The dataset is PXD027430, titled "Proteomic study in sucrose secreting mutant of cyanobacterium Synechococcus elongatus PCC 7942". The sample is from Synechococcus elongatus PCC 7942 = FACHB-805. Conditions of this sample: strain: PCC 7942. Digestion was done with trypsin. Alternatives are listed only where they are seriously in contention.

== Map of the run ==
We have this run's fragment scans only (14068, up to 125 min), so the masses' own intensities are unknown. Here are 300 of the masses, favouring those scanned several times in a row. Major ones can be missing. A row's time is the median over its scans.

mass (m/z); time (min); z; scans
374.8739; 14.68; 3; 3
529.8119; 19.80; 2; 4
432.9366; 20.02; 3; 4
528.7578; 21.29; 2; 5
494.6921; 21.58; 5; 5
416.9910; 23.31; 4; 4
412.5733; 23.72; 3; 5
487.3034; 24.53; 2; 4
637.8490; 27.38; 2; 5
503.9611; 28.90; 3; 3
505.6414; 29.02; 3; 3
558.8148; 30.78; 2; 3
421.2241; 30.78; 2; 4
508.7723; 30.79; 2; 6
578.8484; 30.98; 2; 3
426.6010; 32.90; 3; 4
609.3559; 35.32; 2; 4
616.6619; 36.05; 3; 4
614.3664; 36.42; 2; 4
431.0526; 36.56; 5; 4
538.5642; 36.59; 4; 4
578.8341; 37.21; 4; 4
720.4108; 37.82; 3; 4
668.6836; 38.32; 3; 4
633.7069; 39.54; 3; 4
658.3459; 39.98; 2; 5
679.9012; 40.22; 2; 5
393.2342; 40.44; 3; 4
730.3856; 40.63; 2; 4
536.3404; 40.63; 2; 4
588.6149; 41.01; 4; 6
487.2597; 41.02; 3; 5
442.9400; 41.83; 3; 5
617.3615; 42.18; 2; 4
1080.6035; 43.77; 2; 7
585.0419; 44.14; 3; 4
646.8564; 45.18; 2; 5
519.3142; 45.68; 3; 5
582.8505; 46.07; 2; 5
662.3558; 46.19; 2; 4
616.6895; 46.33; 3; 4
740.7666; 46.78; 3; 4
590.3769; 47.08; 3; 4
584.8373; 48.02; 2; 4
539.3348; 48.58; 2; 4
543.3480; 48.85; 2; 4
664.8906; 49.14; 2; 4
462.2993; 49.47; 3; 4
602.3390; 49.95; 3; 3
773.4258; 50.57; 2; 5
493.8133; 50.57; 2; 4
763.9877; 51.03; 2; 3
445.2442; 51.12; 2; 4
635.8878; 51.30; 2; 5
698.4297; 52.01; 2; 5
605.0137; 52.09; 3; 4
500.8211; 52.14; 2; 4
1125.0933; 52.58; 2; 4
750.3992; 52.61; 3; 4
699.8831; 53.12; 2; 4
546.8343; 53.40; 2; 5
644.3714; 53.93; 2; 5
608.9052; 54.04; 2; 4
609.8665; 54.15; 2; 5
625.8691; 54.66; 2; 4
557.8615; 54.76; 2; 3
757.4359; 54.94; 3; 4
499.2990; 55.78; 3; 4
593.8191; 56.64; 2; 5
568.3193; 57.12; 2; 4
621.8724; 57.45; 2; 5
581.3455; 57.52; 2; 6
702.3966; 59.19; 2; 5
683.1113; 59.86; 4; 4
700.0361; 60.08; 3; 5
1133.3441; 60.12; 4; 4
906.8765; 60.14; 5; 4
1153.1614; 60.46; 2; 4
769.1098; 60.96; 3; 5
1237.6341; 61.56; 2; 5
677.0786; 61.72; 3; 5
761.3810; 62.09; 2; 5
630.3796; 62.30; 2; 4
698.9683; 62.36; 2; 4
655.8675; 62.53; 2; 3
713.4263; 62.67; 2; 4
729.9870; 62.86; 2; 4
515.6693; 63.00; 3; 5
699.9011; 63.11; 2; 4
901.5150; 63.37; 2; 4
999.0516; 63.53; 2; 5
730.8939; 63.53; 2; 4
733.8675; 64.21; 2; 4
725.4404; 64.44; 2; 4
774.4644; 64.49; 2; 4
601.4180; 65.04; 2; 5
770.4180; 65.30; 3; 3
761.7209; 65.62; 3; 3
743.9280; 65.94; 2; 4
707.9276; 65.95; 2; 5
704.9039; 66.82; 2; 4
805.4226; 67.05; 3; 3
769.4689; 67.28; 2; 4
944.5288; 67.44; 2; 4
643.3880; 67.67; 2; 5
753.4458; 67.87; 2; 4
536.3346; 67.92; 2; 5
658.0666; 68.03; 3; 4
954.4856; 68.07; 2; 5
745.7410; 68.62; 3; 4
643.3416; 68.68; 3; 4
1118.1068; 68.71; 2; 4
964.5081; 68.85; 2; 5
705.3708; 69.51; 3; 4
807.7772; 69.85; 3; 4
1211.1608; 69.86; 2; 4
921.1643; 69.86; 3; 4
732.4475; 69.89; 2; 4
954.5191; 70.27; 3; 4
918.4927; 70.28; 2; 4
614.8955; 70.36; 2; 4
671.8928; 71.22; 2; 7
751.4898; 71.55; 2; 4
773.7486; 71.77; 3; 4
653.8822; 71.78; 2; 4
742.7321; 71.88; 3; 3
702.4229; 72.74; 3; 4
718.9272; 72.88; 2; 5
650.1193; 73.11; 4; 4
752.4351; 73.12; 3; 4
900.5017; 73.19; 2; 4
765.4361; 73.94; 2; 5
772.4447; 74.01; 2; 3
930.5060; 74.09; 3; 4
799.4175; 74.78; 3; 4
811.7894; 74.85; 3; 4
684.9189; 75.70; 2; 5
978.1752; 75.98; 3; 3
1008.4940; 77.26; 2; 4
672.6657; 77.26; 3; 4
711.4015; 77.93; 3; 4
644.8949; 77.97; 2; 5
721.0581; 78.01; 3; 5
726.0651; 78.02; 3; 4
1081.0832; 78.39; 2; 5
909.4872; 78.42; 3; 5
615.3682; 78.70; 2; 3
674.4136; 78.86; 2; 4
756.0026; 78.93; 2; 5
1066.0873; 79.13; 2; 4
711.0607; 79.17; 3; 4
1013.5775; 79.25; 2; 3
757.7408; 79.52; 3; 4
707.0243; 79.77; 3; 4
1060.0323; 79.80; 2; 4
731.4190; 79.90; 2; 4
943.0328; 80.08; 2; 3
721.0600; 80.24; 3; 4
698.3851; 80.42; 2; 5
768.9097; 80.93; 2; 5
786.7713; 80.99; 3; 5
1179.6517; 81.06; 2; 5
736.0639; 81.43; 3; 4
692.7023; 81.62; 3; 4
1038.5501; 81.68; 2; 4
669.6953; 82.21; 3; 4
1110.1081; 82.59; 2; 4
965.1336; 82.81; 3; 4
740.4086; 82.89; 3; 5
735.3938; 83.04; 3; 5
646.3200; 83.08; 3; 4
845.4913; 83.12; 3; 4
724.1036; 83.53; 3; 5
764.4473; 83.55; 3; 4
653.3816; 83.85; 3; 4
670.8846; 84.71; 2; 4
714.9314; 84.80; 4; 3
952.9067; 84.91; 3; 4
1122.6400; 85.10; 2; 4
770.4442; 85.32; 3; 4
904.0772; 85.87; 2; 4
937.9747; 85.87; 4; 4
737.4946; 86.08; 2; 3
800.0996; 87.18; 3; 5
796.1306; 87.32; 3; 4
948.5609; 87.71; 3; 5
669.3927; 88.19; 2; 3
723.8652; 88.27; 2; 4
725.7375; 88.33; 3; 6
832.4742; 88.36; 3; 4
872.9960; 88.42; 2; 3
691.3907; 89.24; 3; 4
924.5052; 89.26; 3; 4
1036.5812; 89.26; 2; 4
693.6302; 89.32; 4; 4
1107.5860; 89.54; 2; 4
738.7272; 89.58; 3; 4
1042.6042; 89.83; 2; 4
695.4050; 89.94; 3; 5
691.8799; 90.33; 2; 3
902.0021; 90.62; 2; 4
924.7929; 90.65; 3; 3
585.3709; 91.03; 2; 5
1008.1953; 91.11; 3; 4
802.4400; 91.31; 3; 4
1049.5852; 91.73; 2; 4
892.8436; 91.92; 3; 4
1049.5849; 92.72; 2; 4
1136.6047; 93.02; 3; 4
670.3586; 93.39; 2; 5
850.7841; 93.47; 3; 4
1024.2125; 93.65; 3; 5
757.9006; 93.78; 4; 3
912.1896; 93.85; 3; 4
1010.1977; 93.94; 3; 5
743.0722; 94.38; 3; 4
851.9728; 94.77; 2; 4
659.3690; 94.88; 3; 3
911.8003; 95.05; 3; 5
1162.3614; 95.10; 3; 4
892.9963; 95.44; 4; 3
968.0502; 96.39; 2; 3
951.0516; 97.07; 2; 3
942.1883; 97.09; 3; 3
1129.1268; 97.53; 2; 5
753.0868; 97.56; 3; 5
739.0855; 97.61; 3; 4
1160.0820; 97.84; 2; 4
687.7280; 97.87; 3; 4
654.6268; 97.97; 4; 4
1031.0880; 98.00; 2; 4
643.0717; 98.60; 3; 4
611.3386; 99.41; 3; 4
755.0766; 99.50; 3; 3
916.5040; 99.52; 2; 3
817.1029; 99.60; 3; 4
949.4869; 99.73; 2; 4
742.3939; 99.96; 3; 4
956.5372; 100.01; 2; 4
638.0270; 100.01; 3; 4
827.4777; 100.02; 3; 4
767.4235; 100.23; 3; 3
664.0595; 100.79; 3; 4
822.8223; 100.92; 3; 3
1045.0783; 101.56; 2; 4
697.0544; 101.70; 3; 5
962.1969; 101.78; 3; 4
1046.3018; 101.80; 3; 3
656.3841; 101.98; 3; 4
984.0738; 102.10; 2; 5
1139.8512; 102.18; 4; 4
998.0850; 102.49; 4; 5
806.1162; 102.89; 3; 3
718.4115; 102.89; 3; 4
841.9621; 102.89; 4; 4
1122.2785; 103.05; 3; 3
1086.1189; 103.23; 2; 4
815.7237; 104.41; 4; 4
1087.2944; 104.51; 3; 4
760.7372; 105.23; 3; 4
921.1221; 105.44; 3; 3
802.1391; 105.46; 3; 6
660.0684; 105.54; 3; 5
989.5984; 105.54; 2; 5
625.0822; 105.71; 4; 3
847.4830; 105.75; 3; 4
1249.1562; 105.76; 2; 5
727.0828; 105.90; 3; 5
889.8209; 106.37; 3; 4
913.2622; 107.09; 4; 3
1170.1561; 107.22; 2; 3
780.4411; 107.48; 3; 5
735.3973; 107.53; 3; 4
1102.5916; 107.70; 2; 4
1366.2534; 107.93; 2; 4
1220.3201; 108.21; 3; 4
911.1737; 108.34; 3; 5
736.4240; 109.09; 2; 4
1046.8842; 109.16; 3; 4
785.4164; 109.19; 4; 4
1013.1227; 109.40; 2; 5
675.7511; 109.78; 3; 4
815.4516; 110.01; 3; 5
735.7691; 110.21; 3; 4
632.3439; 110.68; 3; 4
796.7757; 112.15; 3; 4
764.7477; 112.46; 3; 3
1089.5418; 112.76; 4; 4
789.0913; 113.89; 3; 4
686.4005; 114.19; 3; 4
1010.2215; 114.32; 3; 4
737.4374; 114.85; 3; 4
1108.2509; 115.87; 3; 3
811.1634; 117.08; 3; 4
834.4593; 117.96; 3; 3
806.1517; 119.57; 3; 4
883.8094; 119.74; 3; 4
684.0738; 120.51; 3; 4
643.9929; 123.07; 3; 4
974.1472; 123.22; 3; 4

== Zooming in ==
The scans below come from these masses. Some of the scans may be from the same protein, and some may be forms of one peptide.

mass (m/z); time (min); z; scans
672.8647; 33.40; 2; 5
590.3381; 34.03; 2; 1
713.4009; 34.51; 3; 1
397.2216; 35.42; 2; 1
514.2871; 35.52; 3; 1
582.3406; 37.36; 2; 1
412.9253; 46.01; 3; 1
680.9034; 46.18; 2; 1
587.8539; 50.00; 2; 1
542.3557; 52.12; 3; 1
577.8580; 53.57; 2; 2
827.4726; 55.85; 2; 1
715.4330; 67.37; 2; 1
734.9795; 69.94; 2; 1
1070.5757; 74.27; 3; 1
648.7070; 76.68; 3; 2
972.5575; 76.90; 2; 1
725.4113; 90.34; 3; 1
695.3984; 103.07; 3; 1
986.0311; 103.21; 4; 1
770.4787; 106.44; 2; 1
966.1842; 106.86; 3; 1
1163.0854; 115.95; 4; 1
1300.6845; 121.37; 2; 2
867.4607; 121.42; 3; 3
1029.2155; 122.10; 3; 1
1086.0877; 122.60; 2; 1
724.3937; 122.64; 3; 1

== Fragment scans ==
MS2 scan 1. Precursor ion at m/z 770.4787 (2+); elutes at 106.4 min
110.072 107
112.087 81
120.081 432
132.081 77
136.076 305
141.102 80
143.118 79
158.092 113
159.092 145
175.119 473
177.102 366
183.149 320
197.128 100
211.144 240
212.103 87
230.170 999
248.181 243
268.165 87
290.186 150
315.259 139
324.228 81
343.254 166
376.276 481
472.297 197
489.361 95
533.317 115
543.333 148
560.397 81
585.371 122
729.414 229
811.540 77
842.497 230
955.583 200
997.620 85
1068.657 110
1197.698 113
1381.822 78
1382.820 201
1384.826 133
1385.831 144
Identified fragments: 112.087 R-NH3 immonium | 158.092 y1-NH3 | 159.092 W immonium | 175.119 y1 | 230.170 tag ion | 315.259 a1 | 324.228 internal LLP | 343.254 b1 | 472.297 b2 | 543.333 b3 | 585.371 y5 | 729.414 b4 | 811.540 y7 | 842.497 b5 | 955.583 b6 | 997.620 y8 | 1068.657 y9 | 1197.698 y10
Candidate: (tmt)-LEAWLLPLLSR [99%]

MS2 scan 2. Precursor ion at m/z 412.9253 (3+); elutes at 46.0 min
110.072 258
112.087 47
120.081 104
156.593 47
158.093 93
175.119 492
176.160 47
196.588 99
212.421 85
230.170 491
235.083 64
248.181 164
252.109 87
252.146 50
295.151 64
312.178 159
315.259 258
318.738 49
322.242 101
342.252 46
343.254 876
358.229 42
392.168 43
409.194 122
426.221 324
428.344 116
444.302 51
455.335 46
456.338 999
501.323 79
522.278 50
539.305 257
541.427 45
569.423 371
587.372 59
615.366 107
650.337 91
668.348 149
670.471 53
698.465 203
Identified fragments: 110.072 H immonium | 112.087 R-NH3 immonium | 156.593 y2++ | 158.093 y1-NH3 | 175.119 y1 | 230.170 tag ion | 252.109 internal NH | 295.151 y2-NH3 | 312.178 y2 | 315.259 a1 | 343.254 b1 | 409.194 y3-NH3 | 426.221 y3 | 428.344 a2 | 456.338 b2 | 522.278 y4-NH3 | 539.305 y4 | 541.427 a3 | 569.423 b3 | 650.337 y5-H2O | 668.348 y5 | 670.471 a4 | 698.465 b4
Candidate: (tmt)-LLLELNHR [99%]

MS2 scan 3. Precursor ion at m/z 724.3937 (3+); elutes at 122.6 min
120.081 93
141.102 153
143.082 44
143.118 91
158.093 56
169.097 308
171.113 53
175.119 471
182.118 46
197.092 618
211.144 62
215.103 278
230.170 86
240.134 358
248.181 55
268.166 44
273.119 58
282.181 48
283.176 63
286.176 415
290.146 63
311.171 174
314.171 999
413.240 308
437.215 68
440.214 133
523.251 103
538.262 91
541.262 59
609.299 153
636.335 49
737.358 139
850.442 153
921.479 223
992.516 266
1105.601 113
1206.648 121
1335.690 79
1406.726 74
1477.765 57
Identified fragments: 120.081 F immonium | 141.102 internal PA-CO | 143.082 internal AA | 143.118 internal AV-CO | 158.093 y1-NH3 | 169.097 internal PA | 171.113 internal AV | 175.119 y1 | 197.092 b2-H2O | 211.144 internal LP | 215.103 b2 | 240.134 internal PAA | 273.119 y2-NH3 | 282.181 internal LPA | 286.176 a3 | 290.146 y2 | 311.171 internal PAAA | 314.171 b3 | 413.240 b4 | 437.215 y3 | 440.214 internal PAAAE | 538.262 y4 | 541.262 internal PAAAET | 609.299 y5 | 737.358 y6 | 850.442 y7 | 921.479 y8 | 992.516 y9 | 1105.601 y10 | 1206.648 y11 | 1335.690 y12 | 1406.726 y13 | 1477.765 y14
Candidate: (ac)-TAVVLPAAAETLAALQATFDR [99%]

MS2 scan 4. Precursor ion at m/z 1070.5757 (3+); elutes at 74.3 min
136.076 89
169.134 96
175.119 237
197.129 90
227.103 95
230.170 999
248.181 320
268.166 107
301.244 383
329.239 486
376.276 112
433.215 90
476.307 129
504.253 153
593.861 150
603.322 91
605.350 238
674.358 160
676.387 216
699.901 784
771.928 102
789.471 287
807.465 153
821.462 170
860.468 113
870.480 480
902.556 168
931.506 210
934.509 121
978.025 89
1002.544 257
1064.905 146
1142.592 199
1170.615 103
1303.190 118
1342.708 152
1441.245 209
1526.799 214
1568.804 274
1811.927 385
Identified fragments: 169.134 internal VP-CO | 175.119 y1 | 197.129 internal VP | 227.103 internal PE | 230.170 tag ion | 268.166 internal PVA | 301.244 a1 | 329.239 b1 | 433.215 y5 | 476.307 b2 | 504.253 y6 | 593.861 b8++ | 603.322 y7 | 605.350 b3 | 674.358 y8 | 676.387 b4 | 699.901 b10++ | 771.928 b12++ | 789.471 b5 | 821.462 b13++ | 870.480 y10 | 902.556 b6 | 934.509 b15++ | 978.025 b16++ | 1064.905 parent-NH3+++ | 1142.592 y13 | 1170.615 b20++ | 1303.190 y27++ | 1342.708 y15 | 1441.245 y29++ | 1568.804 y17 | 1811.927 y20
Candidate: (tmt)-VFEALIQRPDGSVPESLGSQPVAVASGGGR [99%]

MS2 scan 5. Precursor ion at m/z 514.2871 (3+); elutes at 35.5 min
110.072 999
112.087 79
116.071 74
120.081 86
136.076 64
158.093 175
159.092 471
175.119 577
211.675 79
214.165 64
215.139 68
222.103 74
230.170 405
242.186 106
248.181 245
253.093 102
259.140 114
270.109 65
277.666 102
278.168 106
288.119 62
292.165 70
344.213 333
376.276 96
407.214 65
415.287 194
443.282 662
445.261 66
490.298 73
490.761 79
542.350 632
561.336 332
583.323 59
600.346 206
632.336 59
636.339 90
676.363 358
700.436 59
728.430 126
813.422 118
Identified fragments: 110.072 H immonium | 112.087 R-NH3 immonium | 158.093 y1-NH3 | 159.092 W immonium | 175.119 y1 | 215.139 internal TI | 230.170 tag ion | 253.093 internal HD | 259.140 y2-NH3 | 270.109 internal DAT-H2O | 288.119 internal DAT | 344.213 b1 | 407.214 y7++ | 415.287 a2 | 443.282 b2 | 490.298 y4 | 490.761 b6++ | 542.350 b3 | 561.336 y5 | 676.363 y6 | 700.436 a4 | 728.430 b4 | 813.422 y7
Candidate: (tmt)-NVVWHDATITR [99%]

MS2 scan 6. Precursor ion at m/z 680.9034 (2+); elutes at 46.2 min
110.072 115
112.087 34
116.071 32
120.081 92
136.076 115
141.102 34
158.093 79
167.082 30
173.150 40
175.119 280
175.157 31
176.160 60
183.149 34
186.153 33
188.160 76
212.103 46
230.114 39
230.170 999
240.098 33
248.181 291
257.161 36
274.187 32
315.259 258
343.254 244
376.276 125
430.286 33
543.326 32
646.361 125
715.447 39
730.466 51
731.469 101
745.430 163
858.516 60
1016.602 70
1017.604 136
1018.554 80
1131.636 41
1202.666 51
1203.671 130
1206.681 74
Identified fragments: 112.087 R-NH3 immonium | 158.093 y1-NH3 | 175.119 y1 | 230.170 tag ion | 257.161 y2-NH3 | 274.187 y2 | 315.259 a1 | 343.254 b1 | 430.286 b2 | 646.361 b4 | 715.447 y6 | 745.430 b5 | 858.516 b6 | 1018.554 y9
Candidate: (tmt)-LSSEVITQVR [99%]

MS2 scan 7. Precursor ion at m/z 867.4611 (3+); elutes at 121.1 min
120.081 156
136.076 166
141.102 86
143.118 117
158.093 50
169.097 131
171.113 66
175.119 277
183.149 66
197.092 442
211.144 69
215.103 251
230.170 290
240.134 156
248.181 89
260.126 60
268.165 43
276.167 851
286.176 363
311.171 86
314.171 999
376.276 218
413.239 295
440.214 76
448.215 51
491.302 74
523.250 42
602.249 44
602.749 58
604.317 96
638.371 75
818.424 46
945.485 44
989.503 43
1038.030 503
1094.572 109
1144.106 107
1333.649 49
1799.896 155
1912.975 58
Compared with scan 3, this peptide measures about 429.20 Da heavier. Recurring here: scan 3's b2, b3, b4 and y1.
Identified fragments: 120.081 F immonium | 141.102 internal PA-CO | 143.118 internal AV-CO | 158.093 y1-NH3 | 169.097 internal PA | 171.113 internal AV | 175.119 y1 | 183.149 internal LP-CO | 197.092 b2-H2O | 211.144 internal LP | 215.103 b2 | 240.134 internal PAA | 276.167 y2 | 286.176 a3 | 311.171 internal PAAA | 314.171 b3 | 413.239 b4 | 440.214 internal PAAAE | 448.215 y4 | 604.317 y5 | 818.424 y15++ | 989.503 y19++ | 1038.030 y20++ | 1094.572 y21++ | 1144.106 y22++ | 1333.649 y12-NH3
Candidate: (ac)-TAVVLPAAAETLAALQATFDRGDTR [90%]

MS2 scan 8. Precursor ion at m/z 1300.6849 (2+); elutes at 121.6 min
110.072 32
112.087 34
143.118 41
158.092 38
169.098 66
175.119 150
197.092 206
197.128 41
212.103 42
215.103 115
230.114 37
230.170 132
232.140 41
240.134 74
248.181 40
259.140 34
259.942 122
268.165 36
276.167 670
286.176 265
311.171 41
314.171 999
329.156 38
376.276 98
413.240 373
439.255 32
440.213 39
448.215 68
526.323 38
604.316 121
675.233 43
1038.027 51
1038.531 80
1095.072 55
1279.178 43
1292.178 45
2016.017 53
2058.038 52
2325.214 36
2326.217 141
The same neutral mass as scan 7, in a different charge state and at about the same time. The peaks in common include scan 7's b2, b3, b4, y1, y2, y4, y5 and y20++.
Identified fragments: 112.087 R-NH3 immonium | 158.092 y1-NH3 | 169.098 internal PA | 175.119 y1 | 197.092 b2-H2O | 215.103 b2 | 240.134 internal PAA | 259.140 y2-NH3 | 276.167 y2 | 286.176 a3 | 311.171 internal PAAA | 314.171 b3 | 329.156 internal DRG | 413.240 b4 | 440.213 internal PAAAE | 448.215 y4 | 526.323 b5 | 604.316 y5 | 1038.027 y20++ | 1038.531 y20++ iso1 | 1292.178 parent-NH3++ | 2058.038 y20-NH3 | 2325.214 b23
Candidate: (ac)-TAVVLPAAAETLAALQATFDRGDTR [90%]

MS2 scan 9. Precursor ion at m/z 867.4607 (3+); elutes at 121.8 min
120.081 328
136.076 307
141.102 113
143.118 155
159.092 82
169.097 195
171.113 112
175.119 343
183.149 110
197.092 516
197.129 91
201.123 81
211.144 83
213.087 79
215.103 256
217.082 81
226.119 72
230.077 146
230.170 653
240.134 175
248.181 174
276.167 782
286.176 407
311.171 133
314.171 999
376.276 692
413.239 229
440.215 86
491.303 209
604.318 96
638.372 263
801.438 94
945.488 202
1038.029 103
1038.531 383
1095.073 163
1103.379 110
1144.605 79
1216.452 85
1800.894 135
The same precursor as scan 7. Recurring here: scan 7's b2, b3, b4, y1, y2, y5 and y20++.
Identified fragments: 120.081 F immonium | 141.102 internal PA-CO | 143.118 internal AV-CO | 169.097 internal PA | 171.113 internal AV | 175.119 y1 | 183.149 internal LP-CO | 197.092 b2-H2O | 211.144 internal LP | 215.103 b2 | 217.082 internal DT | 240.134 internal PAA | 276.167 y2 | 286.176 a3 | 311.171 internal PAAA | 314.171 b3 | 413.239 b4 | 440.215 internal PAAAE | 604.318 y5 | 1038.029 y20++
Candidate: (ac)-TAVVLPAAAETLAALQATFDRGDTR [90%]

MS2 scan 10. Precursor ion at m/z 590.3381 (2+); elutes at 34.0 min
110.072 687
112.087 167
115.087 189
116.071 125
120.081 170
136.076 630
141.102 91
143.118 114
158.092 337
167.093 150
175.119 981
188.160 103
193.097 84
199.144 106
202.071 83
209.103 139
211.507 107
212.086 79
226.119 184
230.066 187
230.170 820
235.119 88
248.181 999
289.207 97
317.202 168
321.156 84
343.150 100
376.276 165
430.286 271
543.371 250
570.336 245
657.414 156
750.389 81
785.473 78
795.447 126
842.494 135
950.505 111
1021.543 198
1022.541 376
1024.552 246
Identified fragments: 112.087 R-NH3 immonium | 136.076 Y immonium | 158.092 y1-NH3 | 175.119 y1 | 230.170 tag ion | 289.207 a1 | 317.202 b1 | 321.156 y2-NH3 | 430.286 b2 | 543.371 b3 | 657.414 b4 | 750.389 y6 | 785.473 b5 | 842.494 b6
Candidate: (tmt)-SLLNQGYR [99%]

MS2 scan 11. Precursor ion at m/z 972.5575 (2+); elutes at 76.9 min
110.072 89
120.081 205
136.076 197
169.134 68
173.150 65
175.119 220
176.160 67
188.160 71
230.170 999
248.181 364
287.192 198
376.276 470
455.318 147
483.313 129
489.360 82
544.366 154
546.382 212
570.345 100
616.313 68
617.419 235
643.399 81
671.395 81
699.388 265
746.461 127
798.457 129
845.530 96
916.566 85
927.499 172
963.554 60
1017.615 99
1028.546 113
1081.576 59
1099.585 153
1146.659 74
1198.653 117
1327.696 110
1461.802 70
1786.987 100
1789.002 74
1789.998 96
Identified fragments: 230.170 tag ion | 287.192 b1 | 376.276 y1 | 455.318 a3 | 483.313 b3 | 489.360 y2 | 546.382 y3 | 570.345 b4 | 617.419 y4 | 671.395 a5 | 699.388 b5 | 746.461 y5 | 798.457 b6 | 845.530 y6 | 916.566 y7 | 927.499 b7 | 963.554 parent-H2O++ | 1017.615 y8 | 1028.546 b8 | 1081.576 b9-H2O | 1099.585 b9 | 1146.659 y9 | 1198.653 b10 | 1327.696 b11 | 1461.802 y12
Candidate: (tmt)-GPVSEVETAVEAGLK(tmt) [99%]

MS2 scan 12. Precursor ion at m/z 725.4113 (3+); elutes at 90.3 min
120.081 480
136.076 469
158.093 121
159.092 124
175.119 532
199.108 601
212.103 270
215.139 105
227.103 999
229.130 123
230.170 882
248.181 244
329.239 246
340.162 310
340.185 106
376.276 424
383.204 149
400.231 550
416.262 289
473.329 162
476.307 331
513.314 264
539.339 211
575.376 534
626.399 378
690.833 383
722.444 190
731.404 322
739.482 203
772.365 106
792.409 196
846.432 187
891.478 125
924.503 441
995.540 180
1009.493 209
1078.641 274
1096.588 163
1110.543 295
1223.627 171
Identified fragments: 120.081 F immonium | 158.093 y1-NH3 | 175.119 y1 | 199.108 internal TP | 212.103 internal PN | 230.170 tag ion | 329.239 b1 | 340.162 internal PNQ | 383.204 y4-NH3 | 400.231 y4 | 476.307 b2 | 513.314 y5 | 575.376 b3 | 626.399 y6 | 722.444 b4 | 739.482 y7 | 924.503 b6 | 995.540 b7 | 1078.641 y10 | 1096.588 b8
Candidate: (tmt)-VFVFSDATPNQLLLPAGR [99%]

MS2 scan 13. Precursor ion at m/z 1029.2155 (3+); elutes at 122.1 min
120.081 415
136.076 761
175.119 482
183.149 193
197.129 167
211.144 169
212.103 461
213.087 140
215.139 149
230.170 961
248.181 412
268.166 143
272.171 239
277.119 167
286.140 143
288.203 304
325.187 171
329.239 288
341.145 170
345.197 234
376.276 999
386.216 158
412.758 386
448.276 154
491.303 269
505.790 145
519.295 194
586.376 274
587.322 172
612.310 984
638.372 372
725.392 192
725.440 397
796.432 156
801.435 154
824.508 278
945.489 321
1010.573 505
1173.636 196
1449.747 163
Identified fragments: 175.119 y1 | 230.170 tag ion | 288.203 y2
Candidate: (tmt)-QTPGEVTIEVVTSEAISTADALQLDLR [60%]; anything else [40%]

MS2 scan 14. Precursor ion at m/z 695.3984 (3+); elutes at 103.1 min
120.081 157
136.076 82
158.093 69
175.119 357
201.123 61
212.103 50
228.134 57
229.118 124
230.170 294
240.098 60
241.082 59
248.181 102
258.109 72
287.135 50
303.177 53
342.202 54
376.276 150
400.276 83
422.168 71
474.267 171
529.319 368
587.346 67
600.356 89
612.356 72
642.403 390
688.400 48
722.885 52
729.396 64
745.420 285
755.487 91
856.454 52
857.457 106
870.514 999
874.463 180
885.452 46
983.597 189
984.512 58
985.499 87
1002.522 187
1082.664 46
Identified fragments: 158.093 y1-NH3 | 175.119 y1 | 201.123 internal LD-CO | 228.134 internal VQ | 229.118 internal LD | 230.170 tag ion | 240.098 internal QE-H2O | 258.109 internal QE | 287.135 y2-NH3 | 342.202 internal LLD | 400.276 b2 | 474.267 y4 | 529.319 b3 | 587.346 y5 | 642.403 b4 | 688.400 y6 | 745.420 y7 | 755.487 b5 | 856.454 y8-H2O | 870.514 b6 | 874.463 y8 | 983.597 b7 | 984.512 y9-H2O | 985.499 y9-NH3 | 1002.522 y9 | 1082.664 b8
Candidate: (tmt)-GLELLDLVQEGTLGLER [99%]

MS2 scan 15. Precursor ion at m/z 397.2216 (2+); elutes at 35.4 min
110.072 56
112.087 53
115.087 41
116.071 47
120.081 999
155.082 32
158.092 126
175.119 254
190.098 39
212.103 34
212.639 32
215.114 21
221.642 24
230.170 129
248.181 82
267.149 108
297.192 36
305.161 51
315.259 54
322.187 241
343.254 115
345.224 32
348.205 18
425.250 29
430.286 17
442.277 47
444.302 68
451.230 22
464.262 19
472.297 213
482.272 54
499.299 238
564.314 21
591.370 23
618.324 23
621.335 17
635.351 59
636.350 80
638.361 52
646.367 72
Identified fragments: -
Candidate: no confident match

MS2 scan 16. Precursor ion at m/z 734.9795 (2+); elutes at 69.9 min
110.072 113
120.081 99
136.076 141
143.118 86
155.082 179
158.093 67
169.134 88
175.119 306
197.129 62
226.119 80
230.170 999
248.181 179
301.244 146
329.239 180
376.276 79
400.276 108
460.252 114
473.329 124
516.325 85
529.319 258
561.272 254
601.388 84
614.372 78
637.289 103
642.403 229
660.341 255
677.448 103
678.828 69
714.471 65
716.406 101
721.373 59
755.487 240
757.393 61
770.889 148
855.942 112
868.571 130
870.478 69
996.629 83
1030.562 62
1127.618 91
Identified fragments: 230.170 tag ion | 301.244 a1 | 329.239 b1 | 400.276 b2 | 473.329 y2 | 529.319 b3 | 601.388 y3 | 642.403 b4 | 677.448 b8++ | 714.471 y4 | 755.487 b5 | 868.571 b6 | 996.629 b7
Candidate: (tmt)-VAELLIQK(tmt)P [99%]

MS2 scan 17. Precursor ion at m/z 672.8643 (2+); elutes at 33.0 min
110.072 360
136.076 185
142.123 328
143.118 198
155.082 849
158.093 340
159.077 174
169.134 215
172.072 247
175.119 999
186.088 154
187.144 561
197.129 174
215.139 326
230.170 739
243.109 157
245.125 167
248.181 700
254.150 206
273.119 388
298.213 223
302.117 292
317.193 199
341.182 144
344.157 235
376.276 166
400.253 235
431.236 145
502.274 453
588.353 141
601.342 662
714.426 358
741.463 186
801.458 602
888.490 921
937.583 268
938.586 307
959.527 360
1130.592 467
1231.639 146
Identified fragments: 158.093 y1-NH3 | 175.119 y1 | 230.170 tag ion | 888.490 b5 | 959.527 b6
Candidate: (tmt)-LFWPDANPR [90%]

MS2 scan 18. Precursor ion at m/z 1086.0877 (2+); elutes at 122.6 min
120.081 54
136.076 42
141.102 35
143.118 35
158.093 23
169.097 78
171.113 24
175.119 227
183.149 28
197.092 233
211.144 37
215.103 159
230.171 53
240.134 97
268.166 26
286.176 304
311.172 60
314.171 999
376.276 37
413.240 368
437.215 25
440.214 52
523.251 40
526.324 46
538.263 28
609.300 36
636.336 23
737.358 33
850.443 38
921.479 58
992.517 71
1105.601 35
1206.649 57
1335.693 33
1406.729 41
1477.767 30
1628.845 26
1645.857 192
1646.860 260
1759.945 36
The same neutral mass as scan 3, in a different charge state and at about the same time. Shared peaks include that scan's y7, y8, y9, y10, y11, y12, y13 and y14.
Identified fragments: 120.081 F immonium | 141.102 internal PA-CO | 143.118 internal AV-CO | 158.093 y1-NH3 | 169.097 internal PA | 171.113 internal AV | 175.119 y1 | 183.149 internal LP-CO | 197.092 b2-H2O | 211.144 internal LP | 215.103 b2 | 240.134 internal PAA | 286.176 a3 | 311.172 internal PAAA | 314.171 b3 | 413.240 b4 | 437.215 y3 | 440.214 internal PAAAE | 526.324 b5 | 538.263 y4 | 609.300 y5 | 737.358 y6 | 850.443 y7 | 921.479 y8 | 992.517 y9 | 1105.601 y10 | 1206.649 y11 | 1335.693 y12 | 1406.729 y13 | 1477.767 y14 | 1645.857 y16 | 1646.860 y16 iso1
Candidate: (ac)-TAVVLPAAAETLAALQATFDR [99%]

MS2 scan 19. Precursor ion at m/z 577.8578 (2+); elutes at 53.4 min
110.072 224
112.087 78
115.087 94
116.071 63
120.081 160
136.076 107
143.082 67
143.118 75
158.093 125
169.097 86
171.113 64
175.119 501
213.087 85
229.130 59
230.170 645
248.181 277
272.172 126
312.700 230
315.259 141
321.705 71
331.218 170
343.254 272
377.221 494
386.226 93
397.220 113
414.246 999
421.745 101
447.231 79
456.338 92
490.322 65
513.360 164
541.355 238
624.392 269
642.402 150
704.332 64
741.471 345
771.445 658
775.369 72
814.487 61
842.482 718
Identified fragments: 112.087 R-NH3 immonium | 158.093 y1-NH3 | 175.119 y1 | 229.130 y2-NH3 | 230.170 tag ion | 315.259 a1 | 343.254 b1 | 397.220 y4-NH3 | 414.246 y4 | 456.338 b2 | 513.360 b3 | 741.471 b5
Candidate: (tmt)-LIGIDPAAR [99%]

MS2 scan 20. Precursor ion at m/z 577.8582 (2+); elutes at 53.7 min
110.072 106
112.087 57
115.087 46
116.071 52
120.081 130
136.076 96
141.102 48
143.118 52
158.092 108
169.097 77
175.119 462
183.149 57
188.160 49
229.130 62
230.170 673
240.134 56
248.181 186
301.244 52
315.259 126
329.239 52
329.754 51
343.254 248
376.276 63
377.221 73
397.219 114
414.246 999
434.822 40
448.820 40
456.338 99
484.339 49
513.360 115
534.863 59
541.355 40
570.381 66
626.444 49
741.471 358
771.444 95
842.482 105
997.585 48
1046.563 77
Same precursor as scan 19 and at about the same time. The peaks in common include scan 19's b1, b2, b3, b5, y1 and y4.
Identified fragments: 112.087 R-NH3 immonium | 141.102 internal PA-CO | 158.092 y1-NH3 | 169.097 internal PA | 175.119 y1 | 229.130 y2-NH3 | 230.170 tag ion | 240.134 internal PAA | 315.259 a1 | 343.254 b1 | 397.219 y4-NH3 | 414.246 y4 | 456.338 b2 | 513.360 b3 | 626.444 b4 | 741.471 b5
Candidate: (tmt)-LIGIDPAAR [99%]

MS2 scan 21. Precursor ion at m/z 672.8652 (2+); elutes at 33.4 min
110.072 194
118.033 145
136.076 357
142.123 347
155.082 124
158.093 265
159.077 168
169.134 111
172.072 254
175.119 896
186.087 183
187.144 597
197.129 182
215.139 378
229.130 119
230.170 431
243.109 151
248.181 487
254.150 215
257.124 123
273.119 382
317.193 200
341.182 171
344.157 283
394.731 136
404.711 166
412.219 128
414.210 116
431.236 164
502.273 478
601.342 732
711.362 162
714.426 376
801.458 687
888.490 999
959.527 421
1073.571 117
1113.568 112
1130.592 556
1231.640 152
The same precursor as scan 17 and at about the same time. Recurring here: that scan's b5, b6 and y1.
Identified fragments: 158.093 y1-NH3 | 175.119 y1 | 229.130 y4++ | 230.170 tag ion | 888.490 b5 | 959.527 b6 | 1073.571 b7
Candidate: (tmt)-LFWPDANPR [95%]

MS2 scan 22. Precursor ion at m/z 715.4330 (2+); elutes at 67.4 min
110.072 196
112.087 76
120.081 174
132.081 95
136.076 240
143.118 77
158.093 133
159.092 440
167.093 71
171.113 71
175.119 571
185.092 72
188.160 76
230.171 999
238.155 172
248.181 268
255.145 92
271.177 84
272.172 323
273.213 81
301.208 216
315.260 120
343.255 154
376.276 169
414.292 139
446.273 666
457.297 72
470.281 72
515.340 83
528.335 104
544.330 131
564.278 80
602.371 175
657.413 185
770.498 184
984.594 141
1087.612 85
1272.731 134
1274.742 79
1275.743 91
Identified fragments: 112.087 R-NH3 immonium | 158.093 y1-NH3 | 175.119 y1 | 230.171 tag ion | 271.177 y2-NH3 | 315.260 a1 | 343.255 b1 | 446.273 y4 | 457.297 b2 | 544.330 b3 | 657.413 b4 | 770.498 b5 | 984.594 b7 | 1087.612 y10
Candidate: (tmt)-LNSLLVDGTIR [99%]

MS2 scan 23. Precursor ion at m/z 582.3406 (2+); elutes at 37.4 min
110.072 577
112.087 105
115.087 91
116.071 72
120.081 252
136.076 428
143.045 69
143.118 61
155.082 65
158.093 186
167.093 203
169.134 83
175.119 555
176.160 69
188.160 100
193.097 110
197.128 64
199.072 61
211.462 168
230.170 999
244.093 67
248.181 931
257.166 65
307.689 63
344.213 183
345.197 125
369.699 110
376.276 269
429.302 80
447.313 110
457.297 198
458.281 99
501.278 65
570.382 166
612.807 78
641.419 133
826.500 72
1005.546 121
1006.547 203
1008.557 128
Identified fragments: 112.087 R-NH3 immonium | 136.076 Y immonium | 158.093 y1-NH3 | 175.119 y1 | 230.170 tag ion | 344.213 b1 | 429.302 a2 | 457.297 b2 | 570.382 b3 | 641.419 b4 | 826.500 b6
Candidate: (tmt)-NLLAQGYR [99%]

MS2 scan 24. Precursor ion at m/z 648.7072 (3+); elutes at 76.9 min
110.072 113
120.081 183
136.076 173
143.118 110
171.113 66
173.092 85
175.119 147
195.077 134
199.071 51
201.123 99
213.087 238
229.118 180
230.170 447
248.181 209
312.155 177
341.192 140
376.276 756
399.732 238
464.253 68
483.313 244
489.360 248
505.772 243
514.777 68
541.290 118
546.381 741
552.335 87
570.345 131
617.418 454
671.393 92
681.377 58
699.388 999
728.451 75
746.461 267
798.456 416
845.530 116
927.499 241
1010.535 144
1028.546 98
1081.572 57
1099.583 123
Same neutral mass as scan 11, in a different charge state and at about the same time. Recurring here: scan 11's b8, b9, y1, y2, y3, y4, y5 and y6.
Identified fragments: 143.118 internal AV-CO | 171.113 internal AV | 173.092 internal TA | 201.123 internal EV-CO | 229.118 internal EV | 230.170 tag ion | 376.276 y1 | 483.313 b3 | 489.360 y2 | 546.381 y3 | 552.335 b4-H2O | 570.345 b4 | 617.418 y4 | 671.393 a5 | 681.377 b5-H2O | 699.388 b5 | 728.451 y5-H2O | 746.461 y5 | 798.456 b6 | 845.530 y6 | 927.499 b7 | 1010.535 b8-H2O | 1028.546 b8 | 1081.572 b9-H2O | 1099.583 b9
Candidate: (tmt)-GPVSEVETAVEAGLK(tmt) [99%]

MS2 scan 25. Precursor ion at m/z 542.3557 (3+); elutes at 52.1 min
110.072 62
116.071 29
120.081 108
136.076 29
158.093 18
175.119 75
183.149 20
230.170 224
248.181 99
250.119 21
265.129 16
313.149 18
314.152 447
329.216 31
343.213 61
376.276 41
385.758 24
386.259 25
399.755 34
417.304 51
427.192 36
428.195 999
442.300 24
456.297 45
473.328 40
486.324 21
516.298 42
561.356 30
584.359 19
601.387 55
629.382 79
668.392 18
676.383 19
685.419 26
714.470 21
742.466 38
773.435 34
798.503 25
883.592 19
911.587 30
Relative to scan 16, the neutral mass is about 156.10 Da heavier. Recurring here: scan 16's y2, y3 and y4. Shifted by that mass: scan 16's b3 to 685.419 (b4 here), b4 to 798.503 (b5 here), b5 to 911.587 (b6 here).
Identified fragments: 116.071 y1 | 230.170 tag ion | 343.213 b4++ | 399.755 b5++ | 456.297 b6++ | 473.328 y2 | 584.359 y3-NH3 | 601.387 y3 | 668.392 b4-NH3 | 685.419 b4 | 714.470 y4 | 798.503 b5 | 883.592 a6 | 911.587 b6
Candidate: (tmt)-RVAELLIQK(tmt)P [90%]

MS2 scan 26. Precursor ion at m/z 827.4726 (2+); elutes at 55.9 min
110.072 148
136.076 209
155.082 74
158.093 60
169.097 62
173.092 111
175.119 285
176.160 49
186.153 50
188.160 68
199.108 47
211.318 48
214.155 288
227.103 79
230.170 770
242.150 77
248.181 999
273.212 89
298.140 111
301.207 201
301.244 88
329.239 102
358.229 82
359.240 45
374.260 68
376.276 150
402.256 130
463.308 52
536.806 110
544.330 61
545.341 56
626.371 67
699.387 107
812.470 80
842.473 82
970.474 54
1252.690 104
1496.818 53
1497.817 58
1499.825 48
Identified fragments: 158.093 y1-NH3 | 175.119 y1 | 230.170 tag ion | 273.212 a1 | 298.140 internal PAE | 301.207 b1 | 359.240 y3 | 374.260 a2 | 402.256 b2 | 545.341 y5 | 699.387 b5 | 812.470 b6 | 842.473 y8 | 1252.690 y12
Candidate: (tmt)-ATPAEIPAESVLAR [99%]

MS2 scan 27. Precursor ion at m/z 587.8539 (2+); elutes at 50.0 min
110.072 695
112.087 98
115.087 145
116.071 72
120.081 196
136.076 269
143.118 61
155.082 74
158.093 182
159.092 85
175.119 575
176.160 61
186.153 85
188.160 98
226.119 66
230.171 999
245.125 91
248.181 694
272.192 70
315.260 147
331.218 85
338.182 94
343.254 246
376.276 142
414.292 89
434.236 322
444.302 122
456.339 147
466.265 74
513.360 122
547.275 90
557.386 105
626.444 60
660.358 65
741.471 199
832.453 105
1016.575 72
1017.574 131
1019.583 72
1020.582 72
Identified fragments: 112.087 R-NH3 immonium | 158.093 y1-NH3 | 175.119 y1 | 230.171 tag ion | 245.125 y2-NH3 | 315.260 a1 | 343.254 b1 | 434.236 y4 | 456.339 b2 | 513.360 b3 | 626.444 b4 | 741.471 b5 | 832.453 y8
Candidate: (tmt)-LLGIDTASR [99%]

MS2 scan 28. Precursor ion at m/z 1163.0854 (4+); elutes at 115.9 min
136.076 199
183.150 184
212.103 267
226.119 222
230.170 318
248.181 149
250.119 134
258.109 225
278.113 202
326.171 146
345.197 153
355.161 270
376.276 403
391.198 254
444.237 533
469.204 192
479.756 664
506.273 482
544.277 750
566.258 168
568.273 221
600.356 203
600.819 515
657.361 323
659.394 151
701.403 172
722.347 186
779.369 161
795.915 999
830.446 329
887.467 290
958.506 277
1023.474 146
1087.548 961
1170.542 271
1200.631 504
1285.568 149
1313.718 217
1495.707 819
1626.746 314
Identified fragments: 136.076 Y immonium | 212.103 internal PN | 226.119 internal PQ | 230.170 tag ion | 250.119 internal NY-CO | 258.109 internal QE | 278.113 internal NY | 326.171 internal PID | 355.161 internal PQE | 391.198 internal INY | 469.204 internal NPQE | 506.273 y4 | 566.258 internal PNPQE | 568.273 internal PQENV | 600.356 b4 | 701.403 b5 | 722.347 y6 | 830.446 b6 | 887.467 b7 | 958.506 b8 | 1023.474 y9 | 1087.548 b9 | 1170.542 y10 | 1200.631 b10 | 1285.568 y11 | 1313.718 b11 | 1495.707 y13 | 1626.746 y14
Candidate: (tmt)-AVAETEGAELINYIVIPNPQENVETVMPIDFTAESEPFRS [90%]

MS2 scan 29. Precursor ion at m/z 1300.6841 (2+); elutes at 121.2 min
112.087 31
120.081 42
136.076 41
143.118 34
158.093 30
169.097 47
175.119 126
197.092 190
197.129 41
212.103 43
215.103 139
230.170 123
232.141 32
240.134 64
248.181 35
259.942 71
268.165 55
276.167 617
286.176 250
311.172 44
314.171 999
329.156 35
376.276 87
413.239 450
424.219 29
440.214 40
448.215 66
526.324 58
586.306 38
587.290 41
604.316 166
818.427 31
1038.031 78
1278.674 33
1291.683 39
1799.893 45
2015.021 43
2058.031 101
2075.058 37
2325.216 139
Same precursor as scan 8 and at about the same time. Recurring here: scan 8's b4, b5, b23, y1, y2, y4, y5 and y20++.
Identified fragments: 112.087 R-NH3 immonium | 120.081 F immonium | 158.093 y1-NH3 | 169.097 internal PA | 175.119 y1 | 197.092 b2-H2O | 215.103 b2 | 240.134 internal PAA | 276.167 y2 | 286.176 a3 | 311.172 internal PAAA | 314.171 b3 | 329.156 internal DRG | 413.239 b4 | 440.214 internal PAAAE | 448.215 y4 | 526.324 b5 | 586.306 y5-H2O | 587.290 y5-NH3 | 604.316 y5 | 818.427 y15++ | 1038.031 y20++ | 1291.683 parent-H2O++ | 2058.031 y20-NH3 | 2075.058 y20 | 2325.216 b23
Candidate: (ac)-TAVVLPAAAETLAALQATFDRGDTR [90%]

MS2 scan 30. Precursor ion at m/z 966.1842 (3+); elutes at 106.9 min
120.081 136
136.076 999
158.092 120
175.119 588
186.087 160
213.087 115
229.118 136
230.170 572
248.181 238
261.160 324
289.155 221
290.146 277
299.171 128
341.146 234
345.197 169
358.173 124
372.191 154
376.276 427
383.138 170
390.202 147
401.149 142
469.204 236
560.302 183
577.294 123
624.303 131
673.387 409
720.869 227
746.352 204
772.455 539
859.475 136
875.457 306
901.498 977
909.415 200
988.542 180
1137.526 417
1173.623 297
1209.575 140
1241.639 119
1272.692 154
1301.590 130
Identified fragments: 158.092 y1-NH3 | 175.119 y1 | 186.087 internal NA | 213.087 internal PD | 229.118 internal VE | 230.170 tag ion | 290.146 y2 | 299.171 internal NAI | 341.146 internal PDQ | 469.204 internal PDQQ | 560.302 b3 | 577.294 y5 | 673.387 b4 | 772.455 b5 | 875.457 y8 | 901.498 b6 | 988.542 y9 | 1173.623 y11 | 1241.639 b9 | 1272.692 y12
Candidate: (tmt)-SGWLVEPDQQAALVNAIGQLSSLDR [99%]

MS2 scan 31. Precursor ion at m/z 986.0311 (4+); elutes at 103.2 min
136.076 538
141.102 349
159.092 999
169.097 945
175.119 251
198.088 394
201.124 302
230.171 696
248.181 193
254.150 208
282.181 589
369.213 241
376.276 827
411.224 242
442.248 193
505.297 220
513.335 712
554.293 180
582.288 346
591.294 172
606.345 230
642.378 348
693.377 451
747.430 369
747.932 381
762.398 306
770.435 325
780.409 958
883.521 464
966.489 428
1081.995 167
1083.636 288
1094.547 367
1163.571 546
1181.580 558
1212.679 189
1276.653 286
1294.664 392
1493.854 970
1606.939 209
Identified fragments: 141.102 internal PA-CO | 159.092 W immonium | 169.097 internal PA | 201.124 internal SL | 230.171 tag ion | 282.181 internal LPA | 369.213 internal SLPA | 376.276 y1 | 411.224 internal PALE | 505.297 b2 | 513.335 y2 | 554.293 internal PALSGQ | 606.345 b3 | 642.378 y3 | 693.377 b4 | 747.430 y11++ | 747.932 y11++ iso1 | 762.398 b5-H2O | 770.435 y4 | 780.409 b5 | 883.521 y5 | 966.489 b6 | 1083.636 y7 | 1094.547 b7 | 1163.571 b8-H2O | 1181.580 b8 | 1212.679 y8 | 1276.653 b9-H2O | 1294.664 b9 | 1493.854 y11 | 1606.939 y12
Candidate: (tmt)-FQTSSWQSLPALSGQSEATVLPALESILQEHK(tmt) [99%]

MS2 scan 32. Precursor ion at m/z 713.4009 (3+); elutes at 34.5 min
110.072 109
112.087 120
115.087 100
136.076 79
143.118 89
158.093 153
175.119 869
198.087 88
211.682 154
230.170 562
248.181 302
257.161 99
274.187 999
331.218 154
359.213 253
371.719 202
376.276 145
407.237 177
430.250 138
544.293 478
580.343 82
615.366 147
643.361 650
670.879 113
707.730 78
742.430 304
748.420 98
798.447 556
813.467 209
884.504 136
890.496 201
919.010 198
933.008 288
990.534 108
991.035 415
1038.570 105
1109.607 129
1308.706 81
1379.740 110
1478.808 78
Identified fragments: 112.087 R-NH3 immonium | 158.093 y1-NH3 | 175.119 y1 | 230.170 tag ion | 257.161 y2-NH3 | 274.187 y2 | 331.218 a1 | 359.213 b1 | 430.250 b2 | 544.293 b3 | 615.366 a4 | 643.361 b4 | 670.879 b11++ | 707.730 parent-NH3+++ | 742.430 b5 | 748.420 y14++ | 798.447 y7 | 813.467 b6 | 884.504 b7 | 890.496 y17++ | 933.008 b16++ | 1038.570 y9-NH3 | 1109.607 y10-NH3 | 1308.706 y12-NH3 | 1379.740 y13-NH3 | 1478.808 y14-NH3
Candidate: (tmt)-EANVVAAQATRPGIQEVR [99%]

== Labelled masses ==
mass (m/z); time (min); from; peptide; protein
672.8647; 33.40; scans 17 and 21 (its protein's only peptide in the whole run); (tmt)-LFWPDANPR; DNA 3'-5' helicase (Q31K74) (rests on one peptide)
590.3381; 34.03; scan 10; (tmt)-SLLNQGYR; ccmM
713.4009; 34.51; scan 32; (tmt)-EANVVAAQATRPGIQEVR; DUF3084 domain-containing protein (Q31S09)
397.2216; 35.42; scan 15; unassigned; -
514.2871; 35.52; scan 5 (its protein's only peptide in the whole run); (tmt)-NVVWHDATITR; cysC (rests on one peptide)
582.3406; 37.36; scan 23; (tmt)-NLLAQGYR; ccmM
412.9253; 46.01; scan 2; (tmt)-LLLELNHR; RNA polymerase sigma factor (Q31M40)
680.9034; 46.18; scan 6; (tmt)-LSSEVITQVR; ccmM
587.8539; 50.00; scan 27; (tmt)-LLGIDTASR; ccmM
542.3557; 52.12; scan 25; (tmt)-RVAELLIQK(tmt)P; ccmM
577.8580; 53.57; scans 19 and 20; (tmt)-LIGIDPAAR; ccmM
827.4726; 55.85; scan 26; (tmt)-ATPAEIPAESVLAR; UDP-glucose:tetrahydrobiopterin glucosyltransferase (Q31LX1)
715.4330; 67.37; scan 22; (tmt)-LNSLLVDGTIR; Aldehyde dehydrogenase (Q31QZ8)
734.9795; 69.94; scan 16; (tmt)-VAELLIQK(tmt)P; ccmM
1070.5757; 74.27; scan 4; (tmt)-VFEALIQRPDGSVPESLGSQPVAVASGGGR; ccmM
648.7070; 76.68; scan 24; (tmt)-GPVSEVETAVEAGLK(tmt); ccmK3
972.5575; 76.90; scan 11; (tmt)-GPVSEVETAVEAGLK(tmt); ccmK3
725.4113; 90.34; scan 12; (tmt)-VFVFSDATPNQLLLPAGR; DUF3084 domain-containing protein (Q31S09)
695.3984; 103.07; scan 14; (tmt)-GLELLDLVQEGTLGLER; RNA polymerase sigma factor (Q31M40)
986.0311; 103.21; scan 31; (tmt)-FQTSSWQSLPALSGQSEATVLPALESILQEHK(tmt); ccmM
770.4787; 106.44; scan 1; (tmt)-LEAWLLPLLSR; UDP-glucose:tetrahydrobiopterin glucosyltransferase (Q31LX1)
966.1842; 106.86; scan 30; (tmt)-SGWLVEPDQQAALVNAIGQLSSLDR; UDP-glucose:tetrahydrobiopterin glucosyltransferase (Q31LX1)
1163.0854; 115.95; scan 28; (tmt)-AVAETEGAELINYIVIPNPQENVETVMPIDFTAESEPFRS; ccmK3
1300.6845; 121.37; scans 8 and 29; (ac)-TAVVLPAAAETLAALQATFDRGDTR; Aldehyde dehydrogenase (Q31QZ8)
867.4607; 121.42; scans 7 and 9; (ac)-TAVVLPAAAETLAALQATFDRGDTR; Aldehyde dehydrogenase (Q31QZ8)
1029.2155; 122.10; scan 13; (tmt)-QTPGEVTIEVVTSEAISTADALQLDLR (uncertain); DUF3084 domain-containing protein (Q31S09), if the peptide is right
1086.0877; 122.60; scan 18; (ac)-TAVVLPAAAETLAALQATFDR; Aldehyde dehydrogenase (Q31QZ8)
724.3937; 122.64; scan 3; (ac)-TAVVLPAAAETLAALQATFDR; Aldehyde dehydrogenase (Q31QZ8)

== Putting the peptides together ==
- Scans 1, 26 and 30: 3 peptides of UDP-glucose:tetrahydrobiopterin glucosyltransferase (Synpcc7942_1918, Q31LX1). These scans cover residues 74-87, 301-325 and 345-355 of its 359 residues.
- Scans 2 and 14: 2 peptides of RNA polymerase sigma factor (Synpcc7942_1849, Q31M40). These scans cover residues 182-198 and 330-337 of its 398 residues.
- Scans 3, 7, 8, 9, 18, 22 and 29: 3 peptides of Aldehyde dehydrogenase (Synpcc7942_0489, Q31QZ8). These scans cover residues 2-26 and 299-309 of its 459 residues.
- Scans 4, 6, 10, 16, 19, 20, 23, 25, 27 and 31: 9 peptides of Carboxysome assembly protein CcmM (ccmM, Q03513). These scans cover residues 225-242, 301-330, 351-358, 406-414, 483-514, 520-528 and 530-539 of its 539 residues.
- Scans 11, 24 and 28: 2 peptides of Carboxysome shell protein CcmK3 (ccmK3, Q31RK3). These scans cover residues 48-102 of its 102 residues.
- Scans 12 and 32: 2 peptides of DUF3084 domain-containing protein (Synpcc7942_0128, Q31S09). These scans cover residues 257-274 and 315-332 of its 432 residues. Scan 13 may belong here too.